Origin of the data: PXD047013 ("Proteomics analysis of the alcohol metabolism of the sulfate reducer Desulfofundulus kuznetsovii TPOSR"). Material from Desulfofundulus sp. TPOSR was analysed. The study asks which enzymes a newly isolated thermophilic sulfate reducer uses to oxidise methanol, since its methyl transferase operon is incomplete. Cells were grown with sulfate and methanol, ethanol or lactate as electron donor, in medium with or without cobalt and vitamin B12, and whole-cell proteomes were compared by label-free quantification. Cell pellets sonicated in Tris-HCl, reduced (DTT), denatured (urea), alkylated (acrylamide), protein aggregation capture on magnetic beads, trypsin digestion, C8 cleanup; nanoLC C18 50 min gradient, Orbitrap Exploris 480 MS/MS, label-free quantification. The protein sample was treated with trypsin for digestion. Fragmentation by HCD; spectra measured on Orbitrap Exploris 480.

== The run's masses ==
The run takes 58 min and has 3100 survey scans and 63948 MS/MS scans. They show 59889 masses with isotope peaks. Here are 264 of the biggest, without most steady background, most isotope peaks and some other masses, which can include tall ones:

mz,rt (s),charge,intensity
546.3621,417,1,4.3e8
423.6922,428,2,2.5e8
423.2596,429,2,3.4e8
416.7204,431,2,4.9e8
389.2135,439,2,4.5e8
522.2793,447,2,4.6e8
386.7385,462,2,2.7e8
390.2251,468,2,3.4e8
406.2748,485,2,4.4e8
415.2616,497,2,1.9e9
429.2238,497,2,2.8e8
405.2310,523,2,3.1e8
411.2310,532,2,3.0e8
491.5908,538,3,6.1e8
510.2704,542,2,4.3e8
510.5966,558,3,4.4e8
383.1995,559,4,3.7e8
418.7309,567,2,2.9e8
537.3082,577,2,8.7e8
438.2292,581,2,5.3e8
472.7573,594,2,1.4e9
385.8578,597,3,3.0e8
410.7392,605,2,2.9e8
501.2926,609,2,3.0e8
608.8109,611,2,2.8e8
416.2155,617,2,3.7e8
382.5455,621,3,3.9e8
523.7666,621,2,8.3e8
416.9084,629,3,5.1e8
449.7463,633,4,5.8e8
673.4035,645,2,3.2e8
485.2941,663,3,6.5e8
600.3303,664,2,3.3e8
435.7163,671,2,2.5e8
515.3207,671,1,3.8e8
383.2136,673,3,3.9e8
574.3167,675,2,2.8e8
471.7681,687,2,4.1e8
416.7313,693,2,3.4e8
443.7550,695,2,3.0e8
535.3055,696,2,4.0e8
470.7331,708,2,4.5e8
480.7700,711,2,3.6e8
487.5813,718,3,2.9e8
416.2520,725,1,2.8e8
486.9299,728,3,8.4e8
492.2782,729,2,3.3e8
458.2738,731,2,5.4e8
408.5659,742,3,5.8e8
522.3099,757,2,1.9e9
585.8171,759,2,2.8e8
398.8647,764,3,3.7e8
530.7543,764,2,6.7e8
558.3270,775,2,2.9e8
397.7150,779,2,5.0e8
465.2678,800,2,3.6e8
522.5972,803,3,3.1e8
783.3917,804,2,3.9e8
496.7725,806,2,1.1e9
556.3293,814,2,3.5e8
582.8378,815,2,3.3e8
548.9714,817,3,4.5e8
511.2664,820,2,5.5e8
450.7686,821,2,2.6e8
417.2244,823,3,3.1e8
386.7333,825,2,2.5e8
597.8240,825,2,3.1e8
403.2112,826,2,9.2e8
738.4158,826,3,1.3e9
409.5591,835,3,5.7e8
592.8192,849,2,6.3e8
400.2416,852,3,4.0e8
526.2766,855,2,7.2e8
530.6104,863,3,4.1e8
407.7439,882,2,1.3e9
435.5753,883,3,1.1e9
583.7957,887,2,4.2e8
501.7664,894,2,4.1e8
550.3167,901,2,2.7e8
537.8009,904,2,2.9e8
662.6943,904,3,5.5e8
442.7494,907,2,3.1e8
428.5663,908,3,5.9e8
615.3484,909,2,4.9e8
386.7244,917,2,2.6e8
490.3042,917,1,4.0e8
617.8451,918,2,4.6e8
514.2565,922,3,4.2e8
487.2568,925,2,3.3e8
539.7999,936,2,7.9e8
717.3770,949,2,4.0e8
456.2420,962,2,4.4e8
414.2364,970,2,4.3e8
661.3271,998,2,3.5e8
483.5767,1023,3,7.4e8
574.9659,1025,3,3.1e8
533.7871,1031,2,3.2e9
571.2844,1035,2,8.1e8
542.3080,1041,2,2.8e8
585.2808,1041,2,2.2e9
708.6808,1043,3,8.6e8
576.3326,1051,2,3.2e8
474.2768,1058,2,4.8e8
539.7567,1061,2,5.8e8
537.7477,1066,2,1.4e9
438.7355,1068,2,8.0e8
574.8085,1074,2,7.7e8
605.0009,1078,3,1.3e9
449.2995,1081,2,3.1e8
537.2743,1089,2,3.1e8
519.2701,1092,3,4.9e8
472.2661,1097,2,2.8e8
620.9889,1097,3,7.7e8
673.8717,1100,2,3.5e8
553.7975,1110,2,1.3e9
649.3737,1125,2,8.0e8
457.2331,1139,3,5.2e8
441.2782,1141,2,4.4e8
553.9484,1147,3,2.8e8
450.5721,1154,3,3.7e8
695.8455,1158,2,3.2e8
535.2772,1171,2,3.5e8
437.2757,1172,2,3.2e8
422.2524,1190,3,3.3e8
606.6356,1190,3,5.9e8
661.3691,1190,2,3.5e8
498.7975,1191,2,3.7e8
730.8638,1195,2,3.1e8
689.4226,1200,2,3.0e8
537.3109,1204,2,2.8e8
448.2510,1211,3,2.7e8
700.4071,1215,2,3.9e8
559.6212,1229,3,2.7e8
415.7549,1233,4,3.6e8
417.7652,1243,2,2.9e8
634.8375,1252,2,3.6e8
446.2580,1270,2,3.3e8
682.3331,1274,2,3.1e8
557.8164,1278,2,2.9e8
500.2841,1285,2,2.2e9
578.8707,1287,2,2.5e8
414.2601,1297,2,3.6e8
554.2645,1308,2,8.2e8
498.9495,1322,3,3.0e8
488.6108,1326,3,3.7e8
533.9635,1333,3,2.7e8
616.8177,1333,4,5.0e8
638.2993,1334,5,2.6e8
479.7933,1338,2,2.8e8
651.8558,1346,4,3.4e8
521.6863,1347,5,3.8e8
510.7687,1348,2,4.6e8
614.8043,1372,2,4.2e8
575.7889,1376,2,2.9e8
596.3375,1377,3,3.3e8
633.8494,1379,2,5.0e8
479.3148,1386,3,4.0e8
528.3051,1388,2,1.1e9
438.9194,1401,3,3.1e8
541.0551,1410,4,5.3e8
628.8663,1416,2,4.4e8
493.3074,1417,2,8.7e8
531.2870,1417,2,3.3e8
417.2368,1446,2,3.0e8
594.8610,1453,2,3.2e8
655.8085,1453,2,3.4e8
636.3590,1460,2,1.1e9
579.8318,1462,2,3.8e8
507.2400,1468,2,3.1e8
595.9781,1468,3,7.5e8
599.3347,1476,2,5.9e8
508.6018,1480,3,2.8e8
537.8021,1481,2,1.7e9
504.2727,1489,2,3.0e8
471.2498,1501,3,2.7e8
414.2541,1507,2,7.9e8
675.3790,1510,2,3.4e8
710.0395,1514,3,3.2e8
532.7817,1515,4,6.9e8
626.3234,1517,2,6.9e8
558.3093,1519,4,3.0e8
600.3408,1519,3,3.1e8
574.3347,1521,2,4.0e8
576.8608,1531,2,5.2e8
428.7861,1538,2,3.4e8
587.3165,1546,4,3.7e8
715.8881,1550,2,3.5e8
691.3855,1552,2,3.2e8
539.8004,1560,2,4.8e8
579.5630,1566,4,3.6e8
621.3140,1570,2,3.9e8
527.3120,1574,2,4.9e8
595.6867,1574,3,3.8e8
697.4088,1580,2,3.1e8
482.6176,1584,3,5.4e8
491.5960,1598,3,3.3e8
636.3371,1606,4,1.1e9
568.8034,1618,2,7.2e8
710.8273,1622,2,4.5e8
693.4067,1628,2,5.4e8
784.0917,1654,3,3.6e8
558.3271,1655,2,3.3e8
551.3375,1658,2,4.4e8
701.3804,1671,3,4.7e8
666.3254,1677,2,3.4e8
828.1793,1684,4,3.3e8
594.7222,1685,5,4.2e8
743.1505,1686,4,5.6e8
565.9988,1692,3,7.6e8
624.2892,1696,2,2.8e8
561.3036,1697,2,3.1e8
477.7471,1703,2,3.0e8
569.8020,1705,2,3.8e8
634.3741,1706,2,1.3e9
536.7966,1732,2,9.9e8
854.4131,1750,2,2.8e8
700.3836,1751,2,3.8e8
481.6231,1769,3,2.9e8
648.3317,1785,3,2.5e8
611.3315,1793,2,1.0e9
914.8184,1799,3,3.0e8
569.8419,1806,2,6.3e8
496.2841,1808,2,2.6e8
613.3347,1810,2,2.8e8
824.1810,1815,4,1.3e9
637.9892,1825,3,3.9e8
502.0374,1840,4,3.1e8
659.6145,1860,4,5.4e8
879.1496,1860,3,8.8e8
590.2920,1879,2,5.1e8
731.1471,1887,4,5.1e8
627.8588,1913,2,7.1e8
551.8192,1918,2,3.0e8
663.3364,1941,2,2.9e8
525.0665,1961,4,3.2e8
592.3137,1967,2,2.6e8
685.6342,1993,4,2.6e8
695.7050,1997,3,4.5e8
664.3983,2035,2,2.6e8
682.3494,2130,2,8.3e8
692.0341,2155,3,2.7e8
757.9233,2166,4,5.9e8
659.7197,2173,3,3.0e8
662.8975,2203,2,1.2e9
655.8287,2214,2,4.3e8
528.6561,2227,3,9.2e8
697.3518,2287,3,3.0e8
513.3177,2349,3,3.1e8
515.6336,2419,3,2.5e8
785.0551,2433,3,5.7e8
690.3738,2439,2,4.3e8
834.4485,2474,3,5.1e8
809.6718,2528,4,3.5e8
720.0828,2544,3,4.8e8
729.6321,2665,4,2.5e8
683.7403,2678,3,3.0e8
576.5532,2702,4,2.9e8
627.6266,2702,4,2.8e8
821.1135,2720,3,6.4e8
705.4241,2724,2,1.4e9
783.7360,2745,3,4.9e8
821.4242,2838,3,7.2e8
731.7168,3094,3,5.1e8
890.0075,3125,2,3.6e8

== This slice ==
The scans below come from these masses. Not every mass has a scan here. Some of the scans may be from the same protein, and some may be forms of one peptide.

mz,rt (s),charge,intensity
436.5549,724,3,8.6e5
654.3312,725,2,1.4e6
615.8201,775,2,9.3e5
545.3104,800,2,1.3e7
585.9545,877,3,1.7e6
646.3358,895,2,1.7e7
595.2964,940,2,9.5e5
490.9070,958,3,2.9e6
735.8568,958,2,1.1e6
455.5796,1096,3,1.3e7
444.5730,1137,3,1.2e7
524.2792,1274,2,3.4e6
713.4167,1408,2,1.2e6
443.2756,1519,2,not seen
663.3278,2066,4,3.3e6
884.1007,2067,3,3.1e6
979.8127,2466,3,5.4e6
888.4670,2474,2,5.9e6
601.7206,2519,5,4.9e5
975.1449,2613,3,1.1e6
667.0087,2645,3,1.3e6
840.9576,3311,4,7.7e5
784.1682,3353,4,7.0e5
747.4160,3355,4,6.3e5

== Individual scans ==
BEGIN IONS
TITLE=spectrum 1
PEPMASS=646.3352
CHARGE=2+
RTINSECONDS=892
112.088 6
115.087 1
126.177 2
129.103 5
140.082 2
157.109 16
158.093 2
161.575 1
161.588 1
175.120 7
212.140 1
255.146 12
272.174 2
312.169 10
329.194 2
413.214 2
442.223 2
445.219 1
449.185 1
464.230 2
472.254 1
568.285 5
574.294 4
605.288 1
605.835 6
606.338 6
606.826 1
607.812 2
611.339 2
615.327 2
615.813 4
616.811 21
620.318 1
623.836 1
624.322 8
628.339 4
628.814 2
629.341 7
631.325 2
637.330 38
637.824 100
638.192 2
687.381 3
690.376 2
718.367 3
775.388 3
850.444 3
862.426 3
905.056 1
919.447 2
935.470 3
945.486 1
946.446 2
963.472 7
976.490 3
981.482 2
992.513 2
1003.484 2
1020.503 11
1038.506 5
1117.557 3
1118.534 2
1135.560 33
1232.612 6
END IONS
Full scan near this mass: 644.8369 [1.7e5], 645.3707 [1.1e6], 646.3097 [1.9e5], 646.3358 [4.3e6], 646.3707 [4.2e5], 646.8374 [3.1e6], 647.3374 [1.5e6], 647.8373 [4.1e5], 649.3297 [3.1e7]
Best candidate: RPGMYIGSTGPR 99%
Source protein: DNA gyrase subunit B (gyrB, A0A1M6D121, Desulfofundulus thermosubterraneus)
Peaks accounted for: 637.824 -> precursor-NH3^2+, 637.330 -> precursor-H2O^2+, 1135.560 -> y(11), 157.109 -> y(1)-H2O, 255.146 -> y(2)-NH3, 1020.503 -> b(10), 312.169 -> y(3)-NH3, 175.120 -> y(1), 963.472 -> b(9), 112.088 -> imm R-NH3, 568.285 -> y(11)^2+, 1038.506 -> y(10), 574.294 -> y(6), 718.367 -> b(6), 850.444 -> y(8), 1117.557 -> b(11), 862.426 -> b(8), 775.388 -> b(7), 687.381 -> y(7), 946.446 -> b(9)-NH3, 329.194 -> y(3), 413.214 -> y(4)-NH3, 158.093 -> y(1)-NH3, 981.482 -> y(9), 442.223 -> b(4), 272.174 -> y(2), 1118.534 -> y(11)-NH3, 1003.484 -> b(10)-NH3, 690.376 -> a(6), 449.185 -> PGMY internal, 605.288 -> b(5)

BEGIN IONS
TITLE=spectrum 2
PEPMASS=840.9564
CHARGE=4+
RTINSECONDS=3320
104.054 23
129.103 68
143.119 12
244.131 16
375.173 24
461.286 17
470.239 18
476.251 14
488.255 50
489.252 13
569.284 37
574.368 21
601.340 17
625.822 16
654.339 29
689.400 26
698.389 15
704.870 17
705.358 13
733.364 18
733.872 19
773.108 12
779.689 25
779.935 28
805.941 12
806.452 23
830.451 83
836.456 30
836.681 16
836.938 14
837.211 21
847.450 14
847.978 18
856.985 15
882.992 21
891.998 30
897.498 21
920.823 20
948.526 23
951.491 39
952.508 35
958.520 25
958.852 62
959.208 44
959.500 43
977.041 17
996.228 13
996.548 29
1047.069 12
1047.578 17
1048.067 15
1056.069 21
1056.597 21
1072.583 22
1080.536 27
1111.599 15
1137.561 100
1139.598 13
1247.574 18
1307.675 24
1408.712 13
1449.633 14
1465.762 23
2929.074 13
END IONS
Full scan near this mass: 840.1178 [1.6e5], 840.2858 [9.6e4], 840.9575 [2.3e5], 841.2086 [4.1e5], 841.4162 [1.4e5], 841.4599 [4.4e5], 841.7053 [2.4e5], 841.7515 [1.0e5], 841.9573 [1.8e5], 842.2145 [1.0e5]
Best candidate: MDKILANEEIRALITALGTGIGEDFDLSKAR 99%
Source protein: DNA gyrase subunit B (gyrB, A0A1M6D121, Desulfofundulus thermosubterraneus)
Peaks accounted for: 1137.561 -> y(10), 958.852 -> y(27)^3+ 13C, 488.255 -> b(4), 951.491 -> y(8), 569.284 -> y(10)^2+, 836.456 -> y(7), 891.998 -> b(16)^2+, 654.339 -> y(12)^2+, 1080.536 -> y(9), 689.400 -> y(6), 958.520 -> y(27)^3+, 375.173 -> b(3), 1307.675 -> y(12), 948.526 -> b(17)^2+, 104.054 -> imm M, 1056.069 -> b(20)^2+, 882.992 -> b(16)-H2O^2+, 574.368 -> y(5), 920.823 -> y(26)^3+, 733.364 -> y(14)^2+, 847.978 -> b(15)-NH3^2+, 470.239 -> y(13)^3+, 1047.578 -> b(20)-NH3^2+, 601.340 -> b(5), 977.041 -> b(18)^2+, 704.870 -> y(13)^2+, 461.286 -> y(4), 244.131 -> DK internal, 836.681 -> precursor-NH3^4+, 625.822 -> y(11)^2+, 476.251 -> y(8)^2+, 836.938 -> precursor-NH3^4+ 13C, 1139.598 -> b(10)-H2O, 489.252 -> y(14)^3+, 996.228 -> y(28)^3+, 1408.712 -> y(13), 805.941 -> b(14)^2+, 1047.069 -> b(20)-H2O^2+, 773.108 -> y(22)^3+

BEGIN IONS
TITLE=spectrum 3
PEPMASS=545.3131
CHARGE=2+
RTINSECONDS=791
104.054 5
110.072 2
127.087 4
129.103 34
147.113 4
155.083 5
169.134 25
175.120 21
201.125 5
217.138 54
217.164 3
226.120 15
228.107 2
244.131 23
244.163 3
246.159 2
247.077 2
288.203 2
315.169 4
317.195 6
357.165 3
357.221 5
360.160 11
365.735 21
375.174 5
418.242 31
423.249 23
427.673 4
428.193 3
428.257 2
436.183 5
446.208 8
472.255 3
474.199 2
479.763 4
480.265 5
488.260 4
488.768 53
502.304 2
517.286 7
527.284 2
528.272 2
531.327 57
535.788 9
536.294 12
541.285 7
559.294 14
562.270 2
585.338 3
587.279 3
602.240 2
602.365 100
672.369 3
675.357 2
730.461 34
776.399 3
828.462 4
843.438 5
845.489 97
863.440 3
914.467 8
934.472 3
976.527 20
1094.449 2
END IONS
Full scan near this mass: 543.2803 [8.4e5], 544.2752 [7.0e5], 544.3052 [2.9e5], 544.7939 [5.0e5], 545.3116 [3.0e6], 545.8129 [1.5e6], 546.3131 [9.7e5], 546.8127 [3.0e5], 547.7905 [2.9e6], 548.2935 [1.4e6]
Best candidate: IMDKAITAAR 99%
Source protein: a variant or close relative of DNA gyrase subunit B (gyrB, A0A1M6D121, Desulfofundulus thermosubterraneus)
Peaks accounted for: 602.365 -> y(6), 845.489 -> y(8), 531.327 -> y(5), 217.138 -> a(2), 488.768 -> y(9)^2+, 730.461 -> y(7), 418.242 -> y(4), 423.249 -> y(8)^2+, 244.131 -> DK internal, 175.120 -> y(1), 365.735 -> y(7)^2+, 976.527 -> y(9), 559.294 -> b(5), 360.160 -> b(3), 446.208 -> MDKA internal, 541.285 -> b(5)-H2O, 317.195 -> y(3), 104.054 -> imm M, 375.174 -> MDK internal, 480.265 -> y(9)-H2O^2+ 13C, 357.221 -> y(7)-NH3^2+, 479.763 -> y(9)-H2O^2+, 828.462 -> y(8)-NH3, 315.169 -> DKA internal, 488.260 -> b(4), 585.338 -> y(6)-NH3, 247.077 -> MD internal, 246.159 -> y(2)

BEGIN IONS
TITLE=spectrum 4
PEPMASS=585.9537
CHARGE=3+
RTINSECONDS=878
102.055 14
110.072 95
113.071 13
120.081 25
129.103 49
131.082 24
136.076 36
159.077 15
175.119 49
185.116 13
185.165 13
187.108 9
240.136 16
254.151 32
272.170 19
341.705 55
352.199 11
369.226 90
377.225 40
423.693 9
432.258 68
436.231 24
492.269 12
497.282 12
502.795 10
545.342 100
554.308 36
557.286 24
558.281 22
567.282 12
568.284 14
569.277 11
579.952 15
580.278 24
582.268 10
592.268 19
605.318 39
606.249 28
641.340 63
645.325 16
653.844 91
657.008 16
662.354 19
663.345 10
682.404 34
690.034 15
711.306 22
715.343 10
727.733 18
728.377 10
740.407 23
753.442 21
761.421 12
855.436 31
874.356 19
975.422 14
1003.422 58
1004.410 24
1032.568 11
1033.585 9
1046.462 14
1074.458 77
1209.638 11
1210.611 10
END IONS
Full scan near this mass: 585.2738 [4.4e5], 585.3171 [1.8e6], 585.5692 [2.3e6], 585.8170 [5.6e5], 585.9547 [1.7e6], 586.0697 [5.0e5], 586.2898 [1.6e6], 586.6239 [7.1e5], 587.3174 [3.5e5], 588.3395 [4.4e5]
Best candidate: YFRDEYEAHIKER 99%
Source protein: NADH-quinone oxidoreductase subunit F (SAMN02745219_01617, A0A1M6G3T9, Desulfofundulus thermosubterraneus)
Peaks accounted for: 545.342 -> y(4), 110.072 -> imm H, 1074.458 -> b(8), 432.258 -> y(3), 1003.422 -> b(7), 341.705 -> y(5)^2+, 175.119 -> y(1), 377.225 -> y(6)^2+, 136.076 -> imm Y, 682.404 -> y(5), 120.081 -> imm F, 580.278 -> precursor-NH3^3+, 711.306 -> b(5), 753.442 -> y(6), 579.952 -> precursor-H2O^3+, 1046.462 -> a(8), 975.422 -> a(7), 102.055 -> imm E, 582.268 -> b(4)

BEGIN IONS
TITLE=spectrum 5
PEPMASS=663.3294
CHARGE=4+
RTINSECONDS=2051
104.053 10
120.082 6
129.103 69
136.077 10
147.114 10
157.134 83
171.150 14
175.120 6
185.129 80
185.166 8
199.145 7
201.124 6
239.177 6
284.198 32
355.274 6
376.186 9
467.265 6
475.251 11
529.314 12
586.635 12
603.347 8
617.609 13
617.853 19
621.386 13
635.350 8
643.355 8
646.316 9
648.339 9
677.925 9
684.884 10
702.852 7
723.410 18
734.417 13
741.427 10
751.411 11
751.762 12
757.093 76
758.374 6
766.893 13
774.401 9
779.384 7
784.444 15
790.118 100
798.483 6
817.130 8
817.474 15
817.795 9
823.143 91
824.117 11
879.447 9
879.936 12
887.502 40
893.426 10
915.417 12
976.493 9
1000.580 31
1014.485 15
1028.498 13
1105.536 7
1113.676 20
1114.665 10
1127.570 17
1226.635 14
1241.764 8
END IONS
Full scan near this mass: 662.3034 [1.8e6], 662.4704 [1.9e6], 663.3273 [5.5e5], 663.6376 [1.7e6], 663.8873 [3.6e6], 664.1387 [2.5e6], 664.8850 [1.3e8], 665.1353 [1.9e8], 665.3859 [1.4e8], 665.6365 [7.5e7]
Best candidate: YKGLGEMNPQQLWETTMNPEKR 90%
Source protein: DNA gyrase subunit B (gyrB, A0A1M6D121, Desulfofundulus thermosubterraneus)
Peaks accounted for: 766.893 -> y(12)^2+, 879.936 -> b(15)-NH3^2+, 586.635 -> y(14)^3+, 529.314 -> y(4), 893.426 -> b(8), 104.053 -> imm M, 136.077 -> imm Y, 646.316 -> y(10)^2+, 774.401 -> y(6), 976.493 -> y(8), 879.447 -> y(14)^2+, 648.339 -> b(6), 643.355 -> y(5), 1105.536 -> y(9), 702.852 -> y(11)^2+, 779.384 -> b(7), 758.374 -> y(12)-NH3^2+, 175.120 -> y(1)

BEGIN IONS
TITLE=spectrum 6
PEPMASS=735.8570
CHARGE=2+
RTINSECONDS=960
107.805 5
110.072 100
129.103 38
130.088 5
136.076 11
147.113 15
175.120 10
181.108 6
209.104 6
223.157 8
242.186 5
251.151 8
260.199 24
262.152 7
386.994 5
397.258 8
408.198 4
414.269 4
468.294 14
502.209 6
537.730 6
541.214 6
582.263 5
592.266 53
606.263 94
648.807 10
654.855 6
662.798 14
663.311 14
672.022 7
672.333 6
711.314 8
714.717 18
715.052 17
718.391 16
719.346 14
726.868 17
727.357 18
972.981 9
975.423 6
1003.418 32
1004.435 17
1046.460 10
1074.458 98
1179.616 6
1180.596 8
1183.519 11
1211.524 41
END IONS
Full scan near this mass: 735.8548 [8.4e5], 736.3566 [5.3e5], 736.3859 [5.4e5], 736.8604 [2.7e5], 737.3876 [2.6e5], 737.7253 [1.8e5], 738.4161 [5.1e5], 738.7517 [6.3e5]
Compared with scan 4, the neutral mass is about 285.14 Da lighter. The peaks in common include scan 4's b(4), b(5), b(7) and b(8). Shifted by that mass: scan 4's y(3) to 147.113 (y(1) here), y(4) to 260.199 (y(2) here), y(5) to 397.258 (y(3) here), y(6) to 468.294 (y(4) here).
Best candidate: YFRDEYEAHIK 99%
Source protein: NADH-quinone oxidoreductase subunit F (SAMN02745219_01617, A0A1M6G3T9, Desulfofundulus thermosubterraneus)
Peaks accounted for: 110.072 -> imm H, 1074.458 -> b(8), 606.263 -> b(9)^2+, 1211.524 -> b(9), 129.103 -> y(1)-H2O, 1003.418 -> b(7), 260.199 -> y(2), 147.113 -> y(1), 662.798 -> b(10)^2+, 468.294 -> y(4), 136.076 -> imm Y, 1183.519 -> a(9), 1046.460 -> a(8), 711.314 -> b(5), 251.151 -> HI internal, 223.157 -> HI-CO internal, 397.258 -> y(3), 502.209 -> b(7)^2+, 181.108 -> AH-CO internal, 209.104 -> AH internal, 975.423 -> a(7), 537.730 -> b(8)^2+, 582.263 -> b(4), 242.186 -> y(2)-H2O, 130.088 -> y(1)-NH3

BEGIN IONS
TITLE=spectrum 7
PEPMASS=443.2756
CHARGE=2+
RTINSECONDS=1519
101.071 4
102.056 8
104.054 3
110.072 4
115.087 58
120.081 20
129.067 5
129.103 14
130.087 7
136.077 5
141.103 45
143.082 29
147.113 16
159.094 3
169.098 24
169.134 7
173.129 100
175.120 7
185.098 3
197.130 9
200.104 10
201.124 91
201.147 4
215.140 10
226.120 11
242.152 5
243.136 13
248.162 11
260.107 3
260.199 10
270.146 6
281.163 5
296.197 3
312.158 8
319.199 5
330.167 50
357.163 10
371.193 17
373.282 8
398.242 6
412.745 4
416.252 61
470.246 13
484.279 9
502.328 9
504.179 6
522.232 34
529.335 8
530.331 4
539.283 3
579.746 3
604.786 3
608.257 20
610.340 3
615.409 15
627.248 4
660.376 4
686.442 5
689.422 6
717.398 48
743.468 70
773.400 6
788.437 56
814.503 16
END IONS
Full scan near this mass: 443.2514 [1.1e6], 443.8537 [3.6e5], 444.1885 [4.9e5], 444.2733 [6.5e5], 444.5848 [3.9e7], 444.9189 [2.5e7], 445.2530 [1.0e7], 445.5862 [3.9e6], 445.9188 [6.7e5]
Best candidate: AAGALEILK 99%
Source protein: NADH-quinone oxidoreductase subunit F (SAMN02745219_01617, A0A1M6G3T9, Desulfofundulus thermosubterraneus)
Peaks accounted for: 743.468 -> y(7), 115.087 -> a(2), 143.082 -> b(2), 371.193 -> GALE internal, 814.503 -> y(8), 147.113 -> y(1), 615.409 -> y(5), 129.103 -> y(1)-H2O, 200.104 -> b(3), 260.199 -> y(2), 502.328 -> y(4), 373.282 -> y(3), 102.056 -> imm E, 130.087 -> y(1)-NH3, 686.442 -> y(6), 242.152 -> GAL internal

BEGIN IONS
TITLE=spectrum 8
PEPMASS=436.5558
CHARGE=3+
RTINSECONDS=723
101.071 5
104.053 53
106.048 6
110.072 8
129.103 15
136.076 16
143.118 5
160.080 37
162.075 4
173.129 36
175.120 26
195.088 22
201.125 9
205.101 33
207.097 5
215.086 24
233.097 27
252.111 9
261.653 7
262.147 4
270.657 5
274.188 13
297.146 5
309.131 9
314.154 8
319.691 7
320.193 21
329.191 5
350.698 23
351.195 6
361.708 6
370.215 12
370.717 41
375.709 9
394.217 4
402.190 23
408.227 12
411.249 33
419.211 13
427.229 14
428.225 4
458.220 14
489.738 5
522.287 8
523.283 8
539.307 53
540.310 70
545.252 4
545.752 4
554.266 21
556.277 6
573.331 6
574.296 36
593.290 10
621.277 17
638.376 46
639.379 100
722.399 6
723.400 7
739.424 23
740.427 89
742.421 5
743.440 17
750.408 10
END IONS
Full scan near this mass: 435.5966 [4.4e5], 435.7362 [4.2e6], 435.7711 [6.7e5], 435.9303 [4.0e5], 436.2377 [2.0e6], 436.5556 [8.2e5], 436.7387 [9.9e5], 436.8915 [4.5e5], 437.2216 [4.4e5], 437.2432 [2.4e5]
Compared with scan 1, the neutral mass is about 15.99 Da heavier. Recurring here: scan 1's y(1), y(3) and y(6). Shifted by that mass: scan 1's b(4) to 458.220.
Best candidate: RPGM(ox)YIGSTGPR 90%
Source protein: DNA gyrase subunit B (gyrB, A0A1M6D121, Desulfofundulus thermosubterraneus)
Peaks accounted for: 104.053 -> imm M, 574.296 -> y(6), 175.120 -> y(1), 136.076 -> imm Y, 458.220 -> b(4), 329.191 -> y(3)

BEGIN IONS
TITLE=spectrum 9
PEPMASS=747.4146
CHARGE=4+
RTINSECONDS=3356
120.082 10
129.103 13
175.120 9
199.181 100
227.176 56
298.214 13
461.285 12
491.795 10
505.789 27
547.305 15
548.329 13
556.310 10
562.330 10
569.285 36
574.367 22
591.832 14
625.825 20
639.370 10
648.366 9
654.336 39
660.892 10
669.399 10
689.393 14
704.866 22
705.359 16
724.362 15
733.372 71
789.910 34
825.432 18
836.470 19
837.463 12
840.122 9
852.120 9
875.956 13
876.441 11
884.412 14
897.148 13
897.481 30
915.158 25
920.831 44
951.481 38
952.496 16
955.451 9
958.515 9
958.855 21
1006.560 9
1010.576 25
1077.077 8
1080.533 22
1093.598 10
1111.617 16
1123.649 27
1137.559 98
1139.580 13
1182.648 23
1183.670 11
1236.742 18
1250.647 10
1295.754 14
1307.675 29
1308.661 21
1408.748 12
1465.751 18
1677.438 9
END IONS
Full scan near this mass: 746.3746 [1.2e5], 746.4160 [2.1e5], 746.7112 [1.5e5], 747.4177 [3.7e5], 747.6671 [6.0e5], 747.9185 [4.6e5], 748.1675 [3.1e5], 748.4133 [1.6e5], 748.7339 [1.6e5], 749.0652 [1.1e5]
Relative to scan 2, the neutral mass is about 374.17 Da lighter. Recurring here: that scan's y(10)^2+, y(11)^2+, y(12), y(12)^2+, y(13)^2+, y(14)^2+, y(26)^3+ and y(27)^3+. Moved by the same mass: scan 2's b(5) to 227.176 (b(2) here).
Best candidate: ILANEEIRALITALGTGIGEDFDLSKAR 99%
Source protein: DNA gyrase subunit B (gyrB, A0A1M6D121, Desulfofundulus thermosubterraneus)
Peaks accounted for: 199.181 -> a(2), 1137.559 -> y(10), 733.372 -> y(14)^2+, 227.176 -> b(2), 920.831 -> y(26)^3+, 654.336 -> y(12)^2+, 951.481 -> y(8), 569.285 -> y(10)^2+, 789.910 -> y(15)^2+, 897.481 -> y(25)^3+ 13C, 1307.675 -> y(12), 1123.649 -> b(10), 505.789 -> b(9)^2+, 1010.576 -> b(9), 574.367 -> y(5), 704.866 -> y(13)^2+, 1080.533 -> y(9), 958.855 -> y(27)^3+ 13C, 625.825 -> y(11)^2+, 836.470 -> y(7), 825.432 -> y(16)^2+, 1465.751 -> y(14), 1236.742 -> b(11), 724.362 -> y(14)-H2O^2+, 689.393 -> y(6), 298.214 -> b(3), 897.148 -> y(25)^3+, 875.956 -> y(17)^2+, 461.285 -> y(4), 1250.647 -> y(11), 669.399 -> b(12)^2+, 660.892 -> b(12)-NH3^2+, 120.082 -> imm F, 562.330 -> b(10)^2+, 1093.598 -> y(21)-H2O^2+, 958.515 -> y(27)^3+, 175.120 -> y(1)

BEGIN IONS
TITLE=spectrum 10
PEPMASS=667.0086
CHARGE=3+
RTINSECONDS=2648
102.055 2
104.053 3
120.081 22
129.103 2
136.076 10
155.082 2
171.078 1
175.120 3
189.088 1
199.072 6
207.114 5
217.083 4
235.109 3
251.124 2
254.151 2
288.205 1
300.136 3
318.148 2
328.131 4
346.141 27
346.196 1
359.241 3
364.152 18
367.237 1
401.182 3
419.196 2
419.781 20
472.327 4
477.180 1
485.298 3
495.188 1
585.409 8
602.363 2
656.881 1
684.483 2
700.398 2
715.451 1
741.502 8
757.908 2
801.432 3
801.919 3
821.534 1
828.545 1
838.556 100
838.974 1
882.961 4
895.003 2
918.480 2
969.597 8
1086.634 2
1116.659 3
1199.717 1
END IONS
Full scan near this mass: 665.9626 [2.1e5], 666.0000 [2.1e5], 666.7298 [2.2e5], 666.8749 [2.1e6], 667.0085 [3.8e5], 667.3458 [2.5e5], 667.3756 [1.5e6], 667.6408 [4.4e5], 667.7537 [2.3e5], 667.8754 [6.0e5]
Best candidate: YAYSDAELEEILKEIGR 90%
Source protein: DNA gyrase subunit B (gyrB, A0A1M6D121, Desulfofundulus thermosubterraneus)
Peaks accounted for: 136.076 -> imm Y, 207.114 -> a(2), 882.961 -> y(15)^2+, 235.109 -> b(2), 801.432 -> y(14)^2+, 175.120 -> y(1), 757.908 -> y(13)^2+, 700.398 -> y(12)^2+, 102.055 -> imm E, 918.480 -> y(16)^2+, 602.363 -> y(5), 1086.634 -> y(9), 715.451 -> y(6), 1199.717 -> y(10), 828.545 -> y(7)
Looks chimeric with: ESFMPGVLLAIR/2 at m/z 666.87, with 217.083 -> b(2), 288.205 -> y(2), 359.241 -> y(3), 364.152 -> b(3), 472.327 -> y(4), 585.409 -> y(5), 684.483 -> y(6), 741.502 -> y(7), 838.556 -> y(8), 969.597 -> y(9)

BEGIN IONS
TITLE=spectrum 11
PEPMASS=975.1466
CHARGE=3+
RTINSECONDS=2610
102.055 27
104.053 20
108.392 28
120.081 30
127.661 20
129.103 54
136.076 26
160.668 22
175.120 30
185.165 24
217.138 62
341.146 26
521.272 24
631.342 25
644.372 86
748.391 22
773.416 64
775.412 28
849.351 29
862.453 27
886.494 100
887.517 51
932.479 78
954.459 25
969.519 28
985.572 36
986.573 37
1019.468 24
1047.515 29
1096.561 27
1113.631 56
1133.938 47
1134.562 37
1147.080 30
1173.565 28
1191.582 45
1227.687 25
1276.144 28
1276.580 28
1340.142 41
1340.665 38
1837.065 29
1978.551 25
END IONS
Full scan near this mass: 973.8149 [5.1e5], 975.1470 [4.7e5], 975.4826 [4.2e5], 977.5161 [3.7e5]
Best candidate: MLEQDM(ox)NNRYGAEEIQVLEGLEAVR 85%
Source protein: a variant or close relative of DNA gyrase subunit B (gyrB, A0A1M6D121, Desulfofundulus thermosubterraneus)
Peaks accounted for: 886.494 -> y(8), 644.372 -> y(6), 773.416 -> y(7), 217.138 -> a(2), 1113.631 -> y(10), 1340.142 -> y(23)^2+, 986.573 -> y(9) 13C, 985.572 -> y(9), 175.120 -> y(1), 849.351 -> b(14)^2+, 102.055 -> imm E, 136.076 -> imm Y, 104.053 -> imm M

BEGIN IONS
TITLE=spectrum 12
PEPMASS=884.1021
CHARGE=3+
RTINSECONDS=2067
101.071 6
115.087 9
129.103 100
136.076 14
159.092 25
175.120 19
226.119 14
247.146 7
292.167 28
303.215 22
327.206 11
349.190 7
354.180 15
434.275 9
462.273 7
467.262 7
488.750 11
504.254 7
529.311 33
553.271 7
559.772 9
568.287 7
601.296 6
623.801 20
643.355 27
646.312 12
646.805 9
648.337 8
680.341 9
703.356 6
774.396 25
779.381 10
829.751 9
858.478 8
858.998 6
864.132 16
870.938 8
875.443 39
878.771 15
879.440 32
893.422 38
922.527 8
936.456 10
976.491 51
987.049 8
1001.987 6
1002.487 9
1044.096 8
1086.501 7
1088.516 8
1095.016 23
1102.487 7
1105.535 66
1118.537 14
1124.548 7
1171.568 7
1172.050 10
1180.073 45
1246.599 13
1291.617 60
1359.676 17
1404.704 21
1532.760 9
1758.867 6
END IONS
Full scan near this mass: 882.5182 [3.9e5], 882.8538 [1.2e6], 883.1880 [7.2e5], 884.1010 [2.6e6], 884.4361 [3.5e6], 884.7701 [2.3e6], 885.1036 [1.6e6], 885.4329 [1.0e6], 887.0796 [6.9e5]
Same neutral mass as scan 5, in a different charge state and at about the same time. Shared peaks include scan 5's y(1), y(4), y(5), y(6), y(8), y(9), y(10)^2+ and y(14)^2+.
Best candidate: YKGLGEMNPQQLWETTMNPEKR 99%
Source protein: DNA gyrase subunit B (gyrB, A0A1M6D121, Desulfofundulus thermosubterraneus)
Peaks accounted for: 1105.535 -> y(9), 1291.617 -> y(10), 976.491 -> y(8), 1180.073 -> y(20)^2+, 875.443 -> y(7), 893.422 -> b(8), 529.311 -> y(4), 879.440 -> y(14)^2+, 292.167 -> b(2), 643.355 -> y(5), 159.092 -> imm W, 774.396 -> y(6), 1095.016 -> y(18)^2+, 303.215 -> y(2), 1404.704 -> y(11), 623.801 -> b(11)^2+, 175.120 -> y(1), 1359.676 -> b(12), 354.180 -> PQQ internal, 226.119 -> PQ internal, 136.076 -> imm Y, 1118.537 -> b(10), 1246.599 -> b(11), 646.312 -> y(10)^2+, 488.750 -> y(8)^2+, 936.456 -> y(15)^2+, 779.381 -> b(7), 680.341 -> b(12)^2+, 434.275 -> a(4), 1002.487 -> y(16)^2+ 13C, 1532.760 -> y(12), 559.772 -> b(10)^2+, 829.751 -> y(21)^3+, 648.337 -> b(6), 1088.516 -> y(9)-NH3, 462.273 -> b(4), 553.271 -> y(9)^2+, 467.262 -> PQQL internal, 1086.501 -> y(18)-NH3^2+, 349.190 -> b(3), 101.071 -> imm Q, 1001.987 -> y(16)^2+

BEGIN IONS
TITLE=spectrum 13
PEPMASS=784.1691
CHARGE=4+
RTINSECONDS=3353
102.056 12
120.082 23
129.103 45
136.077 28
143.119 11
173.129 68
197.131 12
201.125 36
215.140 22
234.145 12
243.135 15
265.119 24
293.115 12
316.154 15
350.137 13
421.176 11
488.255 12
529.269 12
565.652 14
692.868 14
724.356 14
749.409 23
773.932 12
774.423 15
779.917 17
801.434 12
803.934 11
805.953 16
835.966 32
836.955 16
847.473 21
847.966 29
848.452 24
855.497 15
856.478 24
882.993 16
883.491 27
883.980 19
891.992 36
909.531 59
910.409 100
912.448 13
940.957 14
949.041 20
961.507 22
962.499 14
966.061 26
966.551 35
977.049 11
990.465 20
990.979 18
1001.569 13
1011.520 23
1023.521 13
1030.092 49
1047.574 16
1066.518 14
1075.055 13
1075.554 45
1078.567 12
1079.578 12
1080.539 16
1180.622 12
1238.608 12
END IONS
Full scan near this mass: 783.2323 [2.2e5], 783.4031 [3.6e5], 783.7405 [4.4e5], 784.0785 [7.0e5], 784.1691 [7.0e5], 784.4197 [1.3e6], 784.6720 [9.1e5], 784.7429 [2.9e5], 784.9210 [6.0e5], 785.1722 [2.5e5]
Against scan 2, this peptide measures about 227.15 Da lighter. Recurring here: that scan's b(4), b(14)^2+, b(16)^2+ and b(18)^2+. Shifted by that mass: scan 2's y(8) to 724.356 (y(6) here), y(10) to 910.409 (y(8) here).
Best candidate: MDKILANEEIRALITALGTGIGEDFDLSK 90%
Source protein: DNA gyrase subunit B (gyrB, A0A1M6D121, Desulfofundulus thermosubterraneus)
Peaks accounted for: 910.409 -> y(8), 129.103 -> y(1)-H2O, 891.992 -> b(16)^2+, 847.966 -> b(15)-NH3^2+, 883.491 -> b(16)-H2O^2+ 13C, 856.478 -> b(15)^2+, 120.082 -> imm F, 749.409 -> b(13)^2+, 847.473 -> b(15)-H2O^2+, 779.917 -> precursor-NH3^4+, 882.993 -> b(16)-H2O^2+, 805.953 -> b(14)^2+, 1047.574 -> b(20)-NH3^2+, 316.154 -> DLS internal, 724.356 -> y(6), 692.868 -> b(12)^2+, 488.255 -> b(4), 102.056 -> imm E, 234.145 -> y(2), 977.049 -> b(18)^2+

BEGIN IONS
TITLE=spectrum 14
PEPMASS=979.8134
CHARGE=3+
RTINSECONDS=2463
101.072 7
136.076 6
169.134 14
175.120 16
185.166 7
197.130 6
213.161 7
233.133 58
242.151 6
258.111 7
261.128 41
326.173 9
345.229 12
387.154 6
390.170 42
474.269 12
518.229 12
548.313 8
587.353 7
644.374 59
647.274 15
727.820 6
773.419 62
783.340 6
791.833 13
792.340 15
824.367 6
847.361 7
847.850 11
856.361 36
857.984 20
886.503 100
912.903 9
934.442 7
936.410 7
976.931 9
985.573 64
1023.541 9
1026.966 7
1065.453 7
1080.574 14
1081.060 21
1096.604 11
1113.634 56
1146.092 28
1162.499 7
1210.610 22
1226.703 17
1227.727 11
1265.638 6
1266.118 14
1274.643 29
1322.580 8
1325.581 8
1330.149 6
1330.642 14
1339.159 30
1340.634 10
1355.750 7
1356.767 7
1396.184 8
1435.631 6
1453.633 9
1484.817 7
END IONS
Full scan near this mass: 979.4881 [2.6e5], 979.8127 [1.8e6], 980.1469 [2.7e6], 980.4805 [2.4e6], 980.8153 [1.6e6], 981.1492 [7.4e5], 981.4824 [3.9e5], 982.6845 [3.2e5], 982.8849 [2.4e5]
Best candidate: M(ox)LEQEMNNRYGAEEIQVLEGLEAVR 99%
Source protein: DNA gyrase subunit B (gyrB, A0A1M6D121, Desulfofundulus thermosubterraneus)
Peaks accounted for: 886.503 -> y(8), 985.573 -> y(9), 773.419 -> y(7), 644.374 -> y(6), 233.133 -> a(2), 1113.634 -> y(10), 390.170 -> b(3), 261.128 -> b(2), 856.361 -> b(14)^2+, 1339.159 -> y(23)^2+, 1274.643 -> y(22)^2+, 1146.092 -> y(20)^2+, 1210.610 -> y(21)^2+, 1226.703 -> y(11), 175.120 -> y(1), 647.274 -> b(5), 792.340 -> b(13)^2+ 13C, 1266.118 -> y(22)-NH3^2+, 1080.574 -> y(19)^2+, 1330.642 -> y(23)-NH3^2+, 791.833 -> b(13)^2+, 474.269 -> y(4), 345.229 -> y(3), 518.229 -> b(4), 847.850 -> b(14)-NH3^2+, 1096.604 -> y(10)-NH3, 1453.633 -> b(12), 976.931 -> b(16)^2+, 326.173 -> b(3)-CH4SO, 1023.541 -> y(18)^2+, 912.903 -> b(15)^2+, 548.313 -> y(10)-H2O^2+, 1325.581 -> b(10), 185.166 -> VL-CO internal, 213.161 -> VL internal, 587.353 -> y(5), 1484.817 -> y(13), 847.361 -> b(14)-H2O^2+, 1355.750 -> y(12), 1162.499 -> b(9), 101.072 -> imm Q, 258.111 -> EQ internal, 242.151 -> IQ internal, 197.130 -> b(2)-CH4SO, 1330.149 -> y(23)-H2O^2+, 387.154 -> EQE internal, 136.076 -> imm Y, 783.340 -> b(13)-NH3^2+, 1435.631 -> b(12)-H2O, 1265.638 -> y(22)-H2O^2+

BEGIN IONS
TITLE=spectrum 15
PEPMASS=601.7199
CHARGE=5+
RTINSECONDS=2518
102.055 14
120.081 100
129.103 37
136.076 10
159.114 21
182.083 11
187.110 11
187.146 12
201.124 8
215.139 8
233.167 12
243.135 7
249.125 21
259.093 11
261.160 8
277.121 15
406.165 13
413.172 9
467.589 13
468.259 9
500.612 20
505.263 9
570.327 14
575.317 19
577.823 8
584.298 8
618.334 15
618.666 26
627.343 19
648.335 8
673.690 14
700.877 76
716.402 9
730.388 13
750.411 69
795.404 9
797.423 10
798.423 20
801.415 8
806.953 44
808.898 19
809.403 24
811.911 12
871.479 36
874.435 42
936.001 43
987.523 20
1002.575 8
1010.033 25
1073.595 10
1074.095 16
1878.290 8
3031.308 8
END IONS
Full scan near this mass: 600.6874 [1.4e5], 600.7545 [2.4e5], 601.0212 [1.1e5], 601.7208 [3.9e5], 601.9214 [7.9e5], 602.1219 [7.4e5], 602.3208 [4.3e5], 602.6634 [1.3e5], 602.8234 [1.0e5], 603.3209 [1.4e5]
Best candidate: VSFKPDAEIFEELVFNHETLSQRLR 90%
Source protein: DNA gyrase subunit B (gyrB, A0A1M6D121, Desulfofundulus thermosubterraneus)
Peaks accounted for: 120.081 -> imm F, 700.877 -> y(11)^2+, 750.411 -> y(12)^2+, 806.953 -> y(13)^2+, 936.001 -> y(15)^2+, 874.435 -> b(8), 871.479 -> y(14)^2+, 249.125 -> FE-CO internal, 159.114 -> a(2), 500.612 -> y(12)^3+, 987.523 -> b(9), 627.343 -> y(10)^2+, 618.334 -> y(10)-H2O^2+, 277.121 -> FE internal, 102.055 -> imm E, 570.327 -> y(9)^2+, 467.589 -> y(11)^3+, 406.165 -> FEE internal, 187.146 -> TL-CO internal, 233.167 -> IF-CO internal, 259.093 -> EE internal, 187.110 -> b(2), 413.172 -> PDAE internal, 1002.575 -> y(8), 201.124 -> LS internal, 215.139 -> TL internal, 261.160 -> IF internal, 243.135 -> EI internal

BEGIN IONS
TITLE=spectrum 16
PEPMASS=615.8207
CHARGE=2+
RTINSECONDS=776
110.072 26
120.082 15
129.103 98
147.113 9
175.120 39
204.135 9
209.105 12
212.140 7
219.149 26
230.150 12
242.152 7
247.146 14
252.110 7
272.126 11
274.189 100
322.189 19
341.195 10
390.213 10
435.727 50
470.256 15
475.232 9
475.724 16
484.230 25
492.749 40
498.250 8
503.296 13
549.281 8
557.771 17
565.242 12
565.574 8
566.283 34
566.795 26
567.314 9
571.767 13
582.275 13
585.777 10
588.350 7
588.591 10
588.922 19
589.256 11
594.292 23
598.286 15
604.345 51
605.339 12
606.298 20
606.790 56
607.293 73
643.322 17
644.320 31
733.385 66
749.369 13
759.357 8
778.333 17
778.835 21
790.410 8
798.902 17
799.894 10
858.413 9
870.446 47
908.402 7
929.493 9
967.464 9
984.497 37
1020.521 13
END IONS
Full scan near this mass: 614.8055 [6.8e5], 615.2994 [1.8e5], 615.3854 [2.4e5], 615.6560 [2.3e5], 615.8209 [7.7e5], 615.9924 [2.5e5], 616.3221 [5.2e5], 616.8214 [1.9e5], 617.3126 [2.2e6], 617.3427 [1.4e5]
Best candidate: VFNHETLSQR 99%
Source protein: DNA gyrase subunit B (gyrB, A0A1M6D121, Desulfofundulus thermosubterraneus)
Peaks accounted for: 733.385 -> y(6), 604.345 -> y(5), 435.727 -> y(7)^2+, 870.446 -> y(7), 492.749 -> y(8)^2+, 175.120 -> y(1), 984.497 -> y(8), 566.283 -> y(9)^2+, 110.072 -> imm H, 219.149 -> a(2), 484.230 -> y(8)-NH3^2+, 557.771 -> y(9)-NH3^2+, 470.256 -> a(4), 120.082 -> imm F, 247.146 -> b(2), 503.296 -> y(4), 390.213 -> y(3), 967.464 -> y(8)-NH3, 498.250 -> b(4), 252.110 -> NH internal

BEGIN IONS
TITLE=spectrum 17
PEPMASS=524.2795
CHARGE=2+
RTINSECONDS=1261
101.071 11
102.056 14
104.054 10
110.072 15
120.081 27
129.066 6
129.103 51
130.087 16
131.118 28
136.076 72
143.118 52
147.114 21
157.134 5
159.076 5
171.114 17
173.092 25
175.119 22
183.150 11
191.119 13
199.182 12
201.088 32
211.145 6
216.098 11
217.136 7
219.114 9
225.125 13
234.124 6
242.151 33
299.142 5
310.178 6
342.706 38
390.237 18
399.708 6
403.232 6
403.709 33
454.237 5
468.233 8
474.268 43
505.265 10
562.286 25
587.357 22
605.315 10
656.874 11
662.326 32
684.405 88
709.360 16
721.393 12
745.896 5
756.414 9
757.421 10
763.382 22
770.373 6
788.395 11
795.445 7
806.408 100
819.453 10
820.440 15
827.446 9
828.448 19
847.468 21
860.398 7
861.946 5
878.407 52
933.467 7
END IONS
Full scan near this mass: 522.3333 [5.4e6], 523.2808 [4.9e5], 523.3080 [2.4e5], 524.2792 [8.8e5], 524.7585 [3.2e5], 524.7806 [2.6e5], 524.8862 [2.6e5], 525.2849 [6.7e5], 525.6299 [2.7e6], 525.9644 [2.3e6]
Best candidate: AEYPLAVER 99%
Source protein: NADH-quinone oxidoreductase subunit F (SAMN02745219_01617, A0A1M6G3T9, Desulfofundulus thermosubterraneus)
Peaks accounted for: 684.405 -> y(6), 136.076 -> imm Y, 474.268 -> y(4), 342.706 -> y(6)^2+, 201.088 -> b(2), 173.092 -> a(2), 587.357 -> y(5), 175.119 -> y(1), 847.468 -> y(7), 102.056 -> imm E, 403.232 -> y(3)

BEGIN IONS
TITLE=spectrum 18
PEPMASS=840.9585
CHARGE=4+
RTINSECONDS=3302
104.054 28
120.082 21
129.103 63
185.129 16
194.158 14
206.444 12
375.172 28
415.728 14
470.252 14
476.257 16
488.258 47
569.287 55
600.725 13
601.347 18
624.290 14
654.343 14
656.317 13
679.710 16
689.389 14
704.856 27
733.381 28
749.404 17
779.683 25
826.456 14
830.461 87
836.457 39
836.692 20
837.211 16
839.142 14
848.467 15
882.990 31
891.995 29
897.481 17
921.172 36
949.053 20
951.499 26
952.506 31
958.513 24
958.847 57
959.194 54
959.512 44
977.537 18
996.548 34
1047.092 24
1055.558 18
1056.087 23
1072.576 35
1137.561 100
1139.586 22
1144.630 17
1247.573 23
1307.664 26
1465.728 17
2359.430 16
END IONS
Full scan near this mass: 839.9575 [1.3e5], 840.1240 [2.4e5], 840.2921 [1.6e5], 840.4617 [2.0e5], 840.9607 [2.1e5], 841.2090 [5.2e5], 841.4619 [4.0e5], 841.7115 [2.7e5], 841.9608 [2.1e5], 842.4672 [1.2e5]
Same precursor as scan 2 and at about the same time. Shared peaks include that scan's y(8)^2+, y(10), y(10)^2+, y(12), y(12)^2+, y(13)^2+, y(14)^2+ and y(27)^3+.
Best candidate: MDKILANEEIRALITALGTGIGEDFDLSKAR 90%
Source protein: DNA gyrase subunit B (gyrB, A0A1M6D121, Desulfofundulus thermosubterraneus)
Peaks accounted for: 1137.561 -> y(10), 958.847 -> y(27)^3+ 13C, 569.287 -> y(10)^2+, 488.258 -> b(4), 836.457 -> y(7), 882.990 -> b(16)-H2O^2+, 952.506 -> y(8) 13C, 891.995 -> b(16)^2+, 375.172 -> b(3), 104.054 -> imm M, 733.381 -> y(14)^2+, 704.856 -> y(13)^2+, 1307.664 -> y(12), 951.499 -> y(8), 958.513 -> y(27)^3+, 1047.092 -> b(20)-H2O^2+, 1056.087 -> b(20)^2+, 1139.586 -> b(10)-H2O, 120.082 -> imm F, 836.692 -> precursor-NH3^4+, 601.347 -> b(5), 749.404 -> b(13)^2+, 1465.728 -> y(14), 476.257 -> y(8)^2+, 185.129 -> LA internal, 654.343 -> y(12)^2+, 470.252 -> b(4)-H2O, 689.389 -> y(6)

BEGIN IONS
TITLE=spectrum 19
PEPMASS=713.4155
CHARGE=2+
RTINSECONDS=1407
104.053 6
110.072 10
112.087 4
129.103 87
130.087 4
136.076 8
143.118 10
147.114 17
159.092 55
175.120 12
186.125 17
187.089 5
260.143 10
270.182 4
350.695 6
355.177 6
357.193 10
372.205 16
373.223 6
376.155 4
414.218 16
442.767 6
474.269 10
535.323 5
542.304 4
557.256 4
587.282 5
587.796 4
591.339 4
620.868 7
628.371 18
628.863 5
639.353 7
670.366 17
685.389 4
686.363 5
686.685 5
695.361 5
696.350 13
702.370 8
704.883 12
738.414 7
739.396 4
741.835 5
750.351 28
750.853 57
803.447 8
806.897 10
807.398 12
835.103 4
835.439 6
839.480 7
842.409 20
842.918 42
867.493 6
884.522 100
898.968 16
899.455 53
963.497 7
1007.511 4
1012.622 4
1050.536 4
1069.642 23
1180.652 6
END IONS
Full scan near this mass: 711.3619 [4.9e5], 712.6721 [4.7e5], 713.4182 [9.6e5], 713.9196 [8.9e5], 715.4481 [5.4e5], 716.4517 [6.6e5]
Best candidate: GLWGKPTVINNVK 99%
Source protein: NADH-quinone oxidoreductase subunit F (SAMN02745219_01617, A0A1M6G3T9, Desulfofundulus thermosubterraneus)
Peaks accounted for: 884.522 -> y(8), 129.103 -> y(1)-H2O, 159.092 -> imm W, 1069.642 -> y(10), 628.371 -> y(11)^2+, 147.114 -> y(1), 372.205 -> WGK internal, 414.218 -> b(4), 357.193 -> b(3), 474.269 -> y(4), 143.118 -> a(2), 839.480 -> b(8), 639.353 -> PTVINN internal, 1180.652 -> b(11), 442.767 -> y(8)^2+, 867.493 -> y(8)-NH3, 535.323 -> y(10)^2+, 1012.622 -> y(9), 542.304 -> b(5), 130.087 -> y(1)-NH3

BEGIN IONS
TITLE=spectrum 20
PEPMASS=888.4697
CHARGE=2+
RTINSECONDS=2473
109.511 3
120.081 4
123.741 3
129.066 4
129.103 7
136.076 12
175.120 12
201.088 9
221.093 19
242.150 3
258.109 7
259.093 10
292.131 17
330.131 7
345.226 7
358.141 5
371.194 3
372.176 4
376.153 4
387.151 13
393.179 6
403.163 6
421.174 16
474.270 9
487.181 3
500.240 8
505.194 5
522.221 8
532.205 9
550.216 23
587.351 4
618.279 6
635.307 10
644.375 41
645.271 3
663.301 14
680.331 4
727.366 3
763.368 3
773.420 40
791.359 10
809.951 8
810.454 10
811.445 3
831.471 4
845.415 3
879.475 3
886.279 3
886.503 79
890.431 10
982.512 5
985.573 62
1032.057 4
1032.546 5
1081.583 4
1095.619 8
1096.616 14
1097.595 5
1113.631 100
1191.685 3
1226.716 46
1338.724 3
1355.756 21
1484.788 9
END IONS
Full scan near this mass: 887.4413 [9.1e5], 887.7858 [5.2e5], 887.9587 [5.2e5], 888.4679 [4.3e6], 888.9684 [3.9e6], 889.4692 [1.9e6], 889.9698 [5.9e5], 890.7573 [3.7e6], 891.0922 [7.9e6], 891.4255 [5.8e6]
Against scan 11, the neutral mass is about 1147.49 Da lighter. The peaks in common include scan 11's y(1), y(6), y(7), y(8), y(9) and y(10).
Best candidate: YGAEEIQVLEGLEAVR 99%
Source protein: DNA gyrase subunit B (gyrB, A0A1M6D121, Desulfofundulus thermosubterraneus)
Peaks accounted for: 1113.631 -> y(10), 886.503 -> y(8), 985.573 -> y(9), 1226.716 -> y(11), 644.375 -> y(6), 773.420 -> y(7), 550.216 -> b(5), 1355.756 -> y(12), 221.093 -> b(2), 292.131 -> b(3), 421.174 -> b(4), 663.301 -> b(6), 387.151 -> GAEE internal, 175.120 -> y(1), 136.076 -> imm Y, 791.359 -> b(7), 635.307 -> a(6), 890.431 -> b(8), 259.093 -> EE internal, 532.205 -> b(5)-H2O, 201.088 -> AE internal, 474.270 -> y(4), 522.221 -> a(5), 500.240 -> EEIQ internal, 1095.619 -> y(10)-H2O, 330.131 -> AEE internal, 258.109 -> GAE internal, 345.226 -> y(3), 403.163 -> b(4)-H2O, 393.179 -> a(4), 587.351 -> y(5), 129.066 -> GA internal, 372.176 -> EEI internal, 371.194 -> EIQ internal, 242.150 -> IQ internal, 763.368 -> a(7), 1338.724 -> y(12)-NH3

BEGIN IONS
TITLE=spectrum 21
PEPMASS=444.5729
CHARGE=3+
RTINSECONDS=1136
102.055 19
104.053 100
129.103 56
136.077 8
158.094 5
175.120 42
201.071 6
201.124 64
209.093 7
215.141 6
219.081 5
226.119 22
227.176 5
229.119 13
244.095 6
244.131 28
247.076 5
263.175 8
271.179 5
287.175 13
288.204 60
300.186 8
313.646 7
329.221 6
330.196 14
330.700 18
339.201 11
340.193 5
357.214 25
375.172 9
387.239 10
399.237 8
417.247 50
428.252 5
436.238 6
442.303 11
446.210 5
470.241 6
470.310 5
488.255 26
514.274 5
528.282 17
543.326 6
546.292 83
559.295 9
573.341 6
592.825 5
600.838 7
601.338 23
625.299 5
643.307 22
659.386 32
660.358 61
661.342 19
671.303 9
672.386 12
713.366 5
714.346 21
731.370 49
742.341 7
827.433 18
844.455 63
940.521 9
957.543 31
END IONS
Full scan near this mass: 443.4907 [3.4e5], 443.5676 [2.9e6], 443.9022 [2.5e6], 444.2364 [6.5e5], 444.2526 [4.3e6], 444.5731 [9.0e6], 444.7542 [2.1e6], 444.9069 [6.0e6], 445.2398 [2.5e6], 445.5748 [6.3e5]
Against scan 2, the neutral mass is about 2029.10 Da lighter. Shared peaks include scan 2's b(3), b(4) and b(5).
Best candidate: MDKILANEEIR 99%
Source protein: DNA gyrase subunit B (gyrB, A0A1M6D121, Desulfofundulus thermosubterraneus)
Peaks accounted for: 104.053 -> imm M, 546.292 -> y(4), 844.455 -> y(7), 288.204 -> y(2), 417.247 -> y(3), 731.370 -> y(6), 175.120 -> y(1), 957.543 -> y(8), 244.131 -> DK internal, 488.255 -> b(4), 357.214 -> DKI internal, 601.338 -> b(5), 643.307 -> y(5)-NH3, 714.346 -> y(6)-NH3, 102.055 -> imm E, 827.433 -> y(7)-NH3, 528.282 -> y(4)-H2O, 940.521 -> y(8)-NH3, 375.172 -> b(3), 399.237 -> y(3)-H2O, 600.838 -> y(10)^2+, 470.241 -> b(4)-H2O, 244.095 -> NE internal, 543.326 -> y(9)^2+, 158.094 -> y(1)-NH3, 271.179 -> y(2)-NH3, 713.366 -> y(6)-H2O, 219.081 -> a(2), 247.076 -> b(2), 227.176 -> IL internal

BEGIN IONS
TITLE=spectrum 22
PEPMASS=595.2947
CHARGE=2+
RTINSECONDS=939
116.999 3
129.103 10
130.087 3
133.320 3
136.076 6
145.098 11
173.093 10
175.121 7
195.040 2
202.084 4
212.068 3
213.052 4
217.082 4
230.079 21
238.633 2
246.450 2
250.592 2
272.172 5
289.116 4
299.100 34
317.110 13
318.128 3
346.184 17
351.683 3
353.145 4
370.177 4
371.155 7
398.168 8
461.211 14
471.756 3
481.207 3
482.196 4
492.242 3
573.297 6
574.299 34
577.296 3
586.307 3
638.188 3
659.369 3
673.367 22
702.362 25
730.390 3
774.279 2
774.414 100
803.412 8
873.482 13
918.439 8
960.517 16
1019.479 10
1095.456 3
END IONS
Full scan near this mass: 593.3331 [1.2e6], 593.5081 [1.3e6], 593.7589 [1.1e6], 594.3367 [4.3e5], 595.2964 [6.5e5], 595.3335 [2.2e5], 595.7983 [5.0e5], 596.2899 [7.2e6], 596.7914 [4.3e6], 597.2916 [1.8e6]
Best candidate: DNSVTVIDNGR 99%
Source protein: DNA gyrase subunit B (gyrB, A0A1M6D121, Desulfofundulus thermosubterraneus)
Peaks accounted for: 774.414 -> y(7), 574.299 -> y(5), 299.100 -> b(3)-H2O, 673.367 -> y(6), 230.079 -> b(2), 346.184 -> y(3), 960.517 -> y(9), 461.211 -> y(4), 317.110 -> b(3), 873.482 -> y(8), 398.168 -> b(4)-H2O, 175.121 -> y(1), 202.084 -> a(2), 213.052 -> b(2)-NH3, 289.116 -> a(3), 471.756 -> y(9)-H2O^2+, 212.068 -> b(2)-H2O

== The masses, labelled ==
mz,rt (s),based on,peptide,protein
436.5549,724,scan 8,RPGM(ox)YIGSTGPR,gyrB
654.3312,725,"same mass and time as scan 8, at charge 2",RPGM(ox)YIGSTGPR,gyrB
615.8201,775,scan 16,VFNHETLSQR,gyrB
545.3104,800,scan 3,IMDKAITAAR,a variant or close relative of gyrB
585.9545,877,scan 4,YFRDEYEAHIKER,NADH-quinone oxidoreductase subunit F (A0A1M6G3T9)
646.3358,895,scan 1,RPGMYIGSTGPR,gyrB
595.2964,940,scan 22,DNSVTVIDNGR,gyrB
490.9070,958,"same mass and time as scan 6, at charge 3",YFRDEYEAHIK,NADH-quinone oxidoreductase subunit F (A0A1M6G3T9)
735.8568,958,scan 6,YFRDEYEAHIK,NADH-quinone oxidoreductase subunit F (A0A1M6G3T9)
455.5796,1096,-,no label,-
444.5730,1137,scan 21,MDKILANEEIR,gyrB
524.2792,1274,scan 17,AEYPLAVER,NADH-quinone oxidoreductase subunit F (A0A1M6G3T9)
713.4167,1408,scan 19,GLWGKPTVINNVK,NADH-quinone oxidoreductase subunit F (A0A1M6G3T9)
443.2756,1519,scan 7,AAGALEILK,NADH-quinone oxidoreductase subunit F (A0A1M6G3T9)
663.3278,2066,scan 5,YKGLGEMNPQQLWETTMNPEKR,gyrB
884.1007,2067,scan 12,YKGLGEMNPQQLWETTMNPEKR,gyrB
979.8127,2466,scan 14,M(ox)LEQEMNNRYGAEEIQVLEGLEAVR,gyrB
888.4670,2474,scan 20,YGAEEIQVLEGLEAVR,gyrB
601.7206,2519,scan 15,VSFKPDAEIFEELVFNHETLSQRLR,gyrB
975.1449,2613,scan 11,MLEQDM(ox)NNRYGAEEIQVLEGLEAVR,a variant or close relative of gyrB
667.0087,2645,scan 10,YAYSDAELEEILKEIGR,gyrB
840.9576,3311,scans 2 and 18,MDKILANEEIRALITALGTGIGEDFDLSKAR,gyrB
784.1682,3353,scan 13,MDKILANEEIRALITALGTGIGEDFDLSK,gyrB
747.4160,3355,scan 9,ILANEEIRALITALGTGIGEDFDLSKAR,gyrB

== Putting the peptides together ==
- Scans 1, 2, 3, 5, 8, 9, 10, 11, 12, 13, 14, 15, 16, 18, 20, 21 and 22: 14 peptides of DNA gyrase subunit B (gyrB, A0A1M6D121, Desulfofundulus thermosubterraneus) or of its close relatives.
- Scans 4, 6, 7, 17 and 19: 5 peptides of NADH-quinone oxidoreductase subunit F (SAMN02745219_01617, A0A1M6G3T9, Desulfofundulus thermosubterraneus). These scans cover residues 41-49, 261-269, 335-347 and 540-552 of its 634 residues.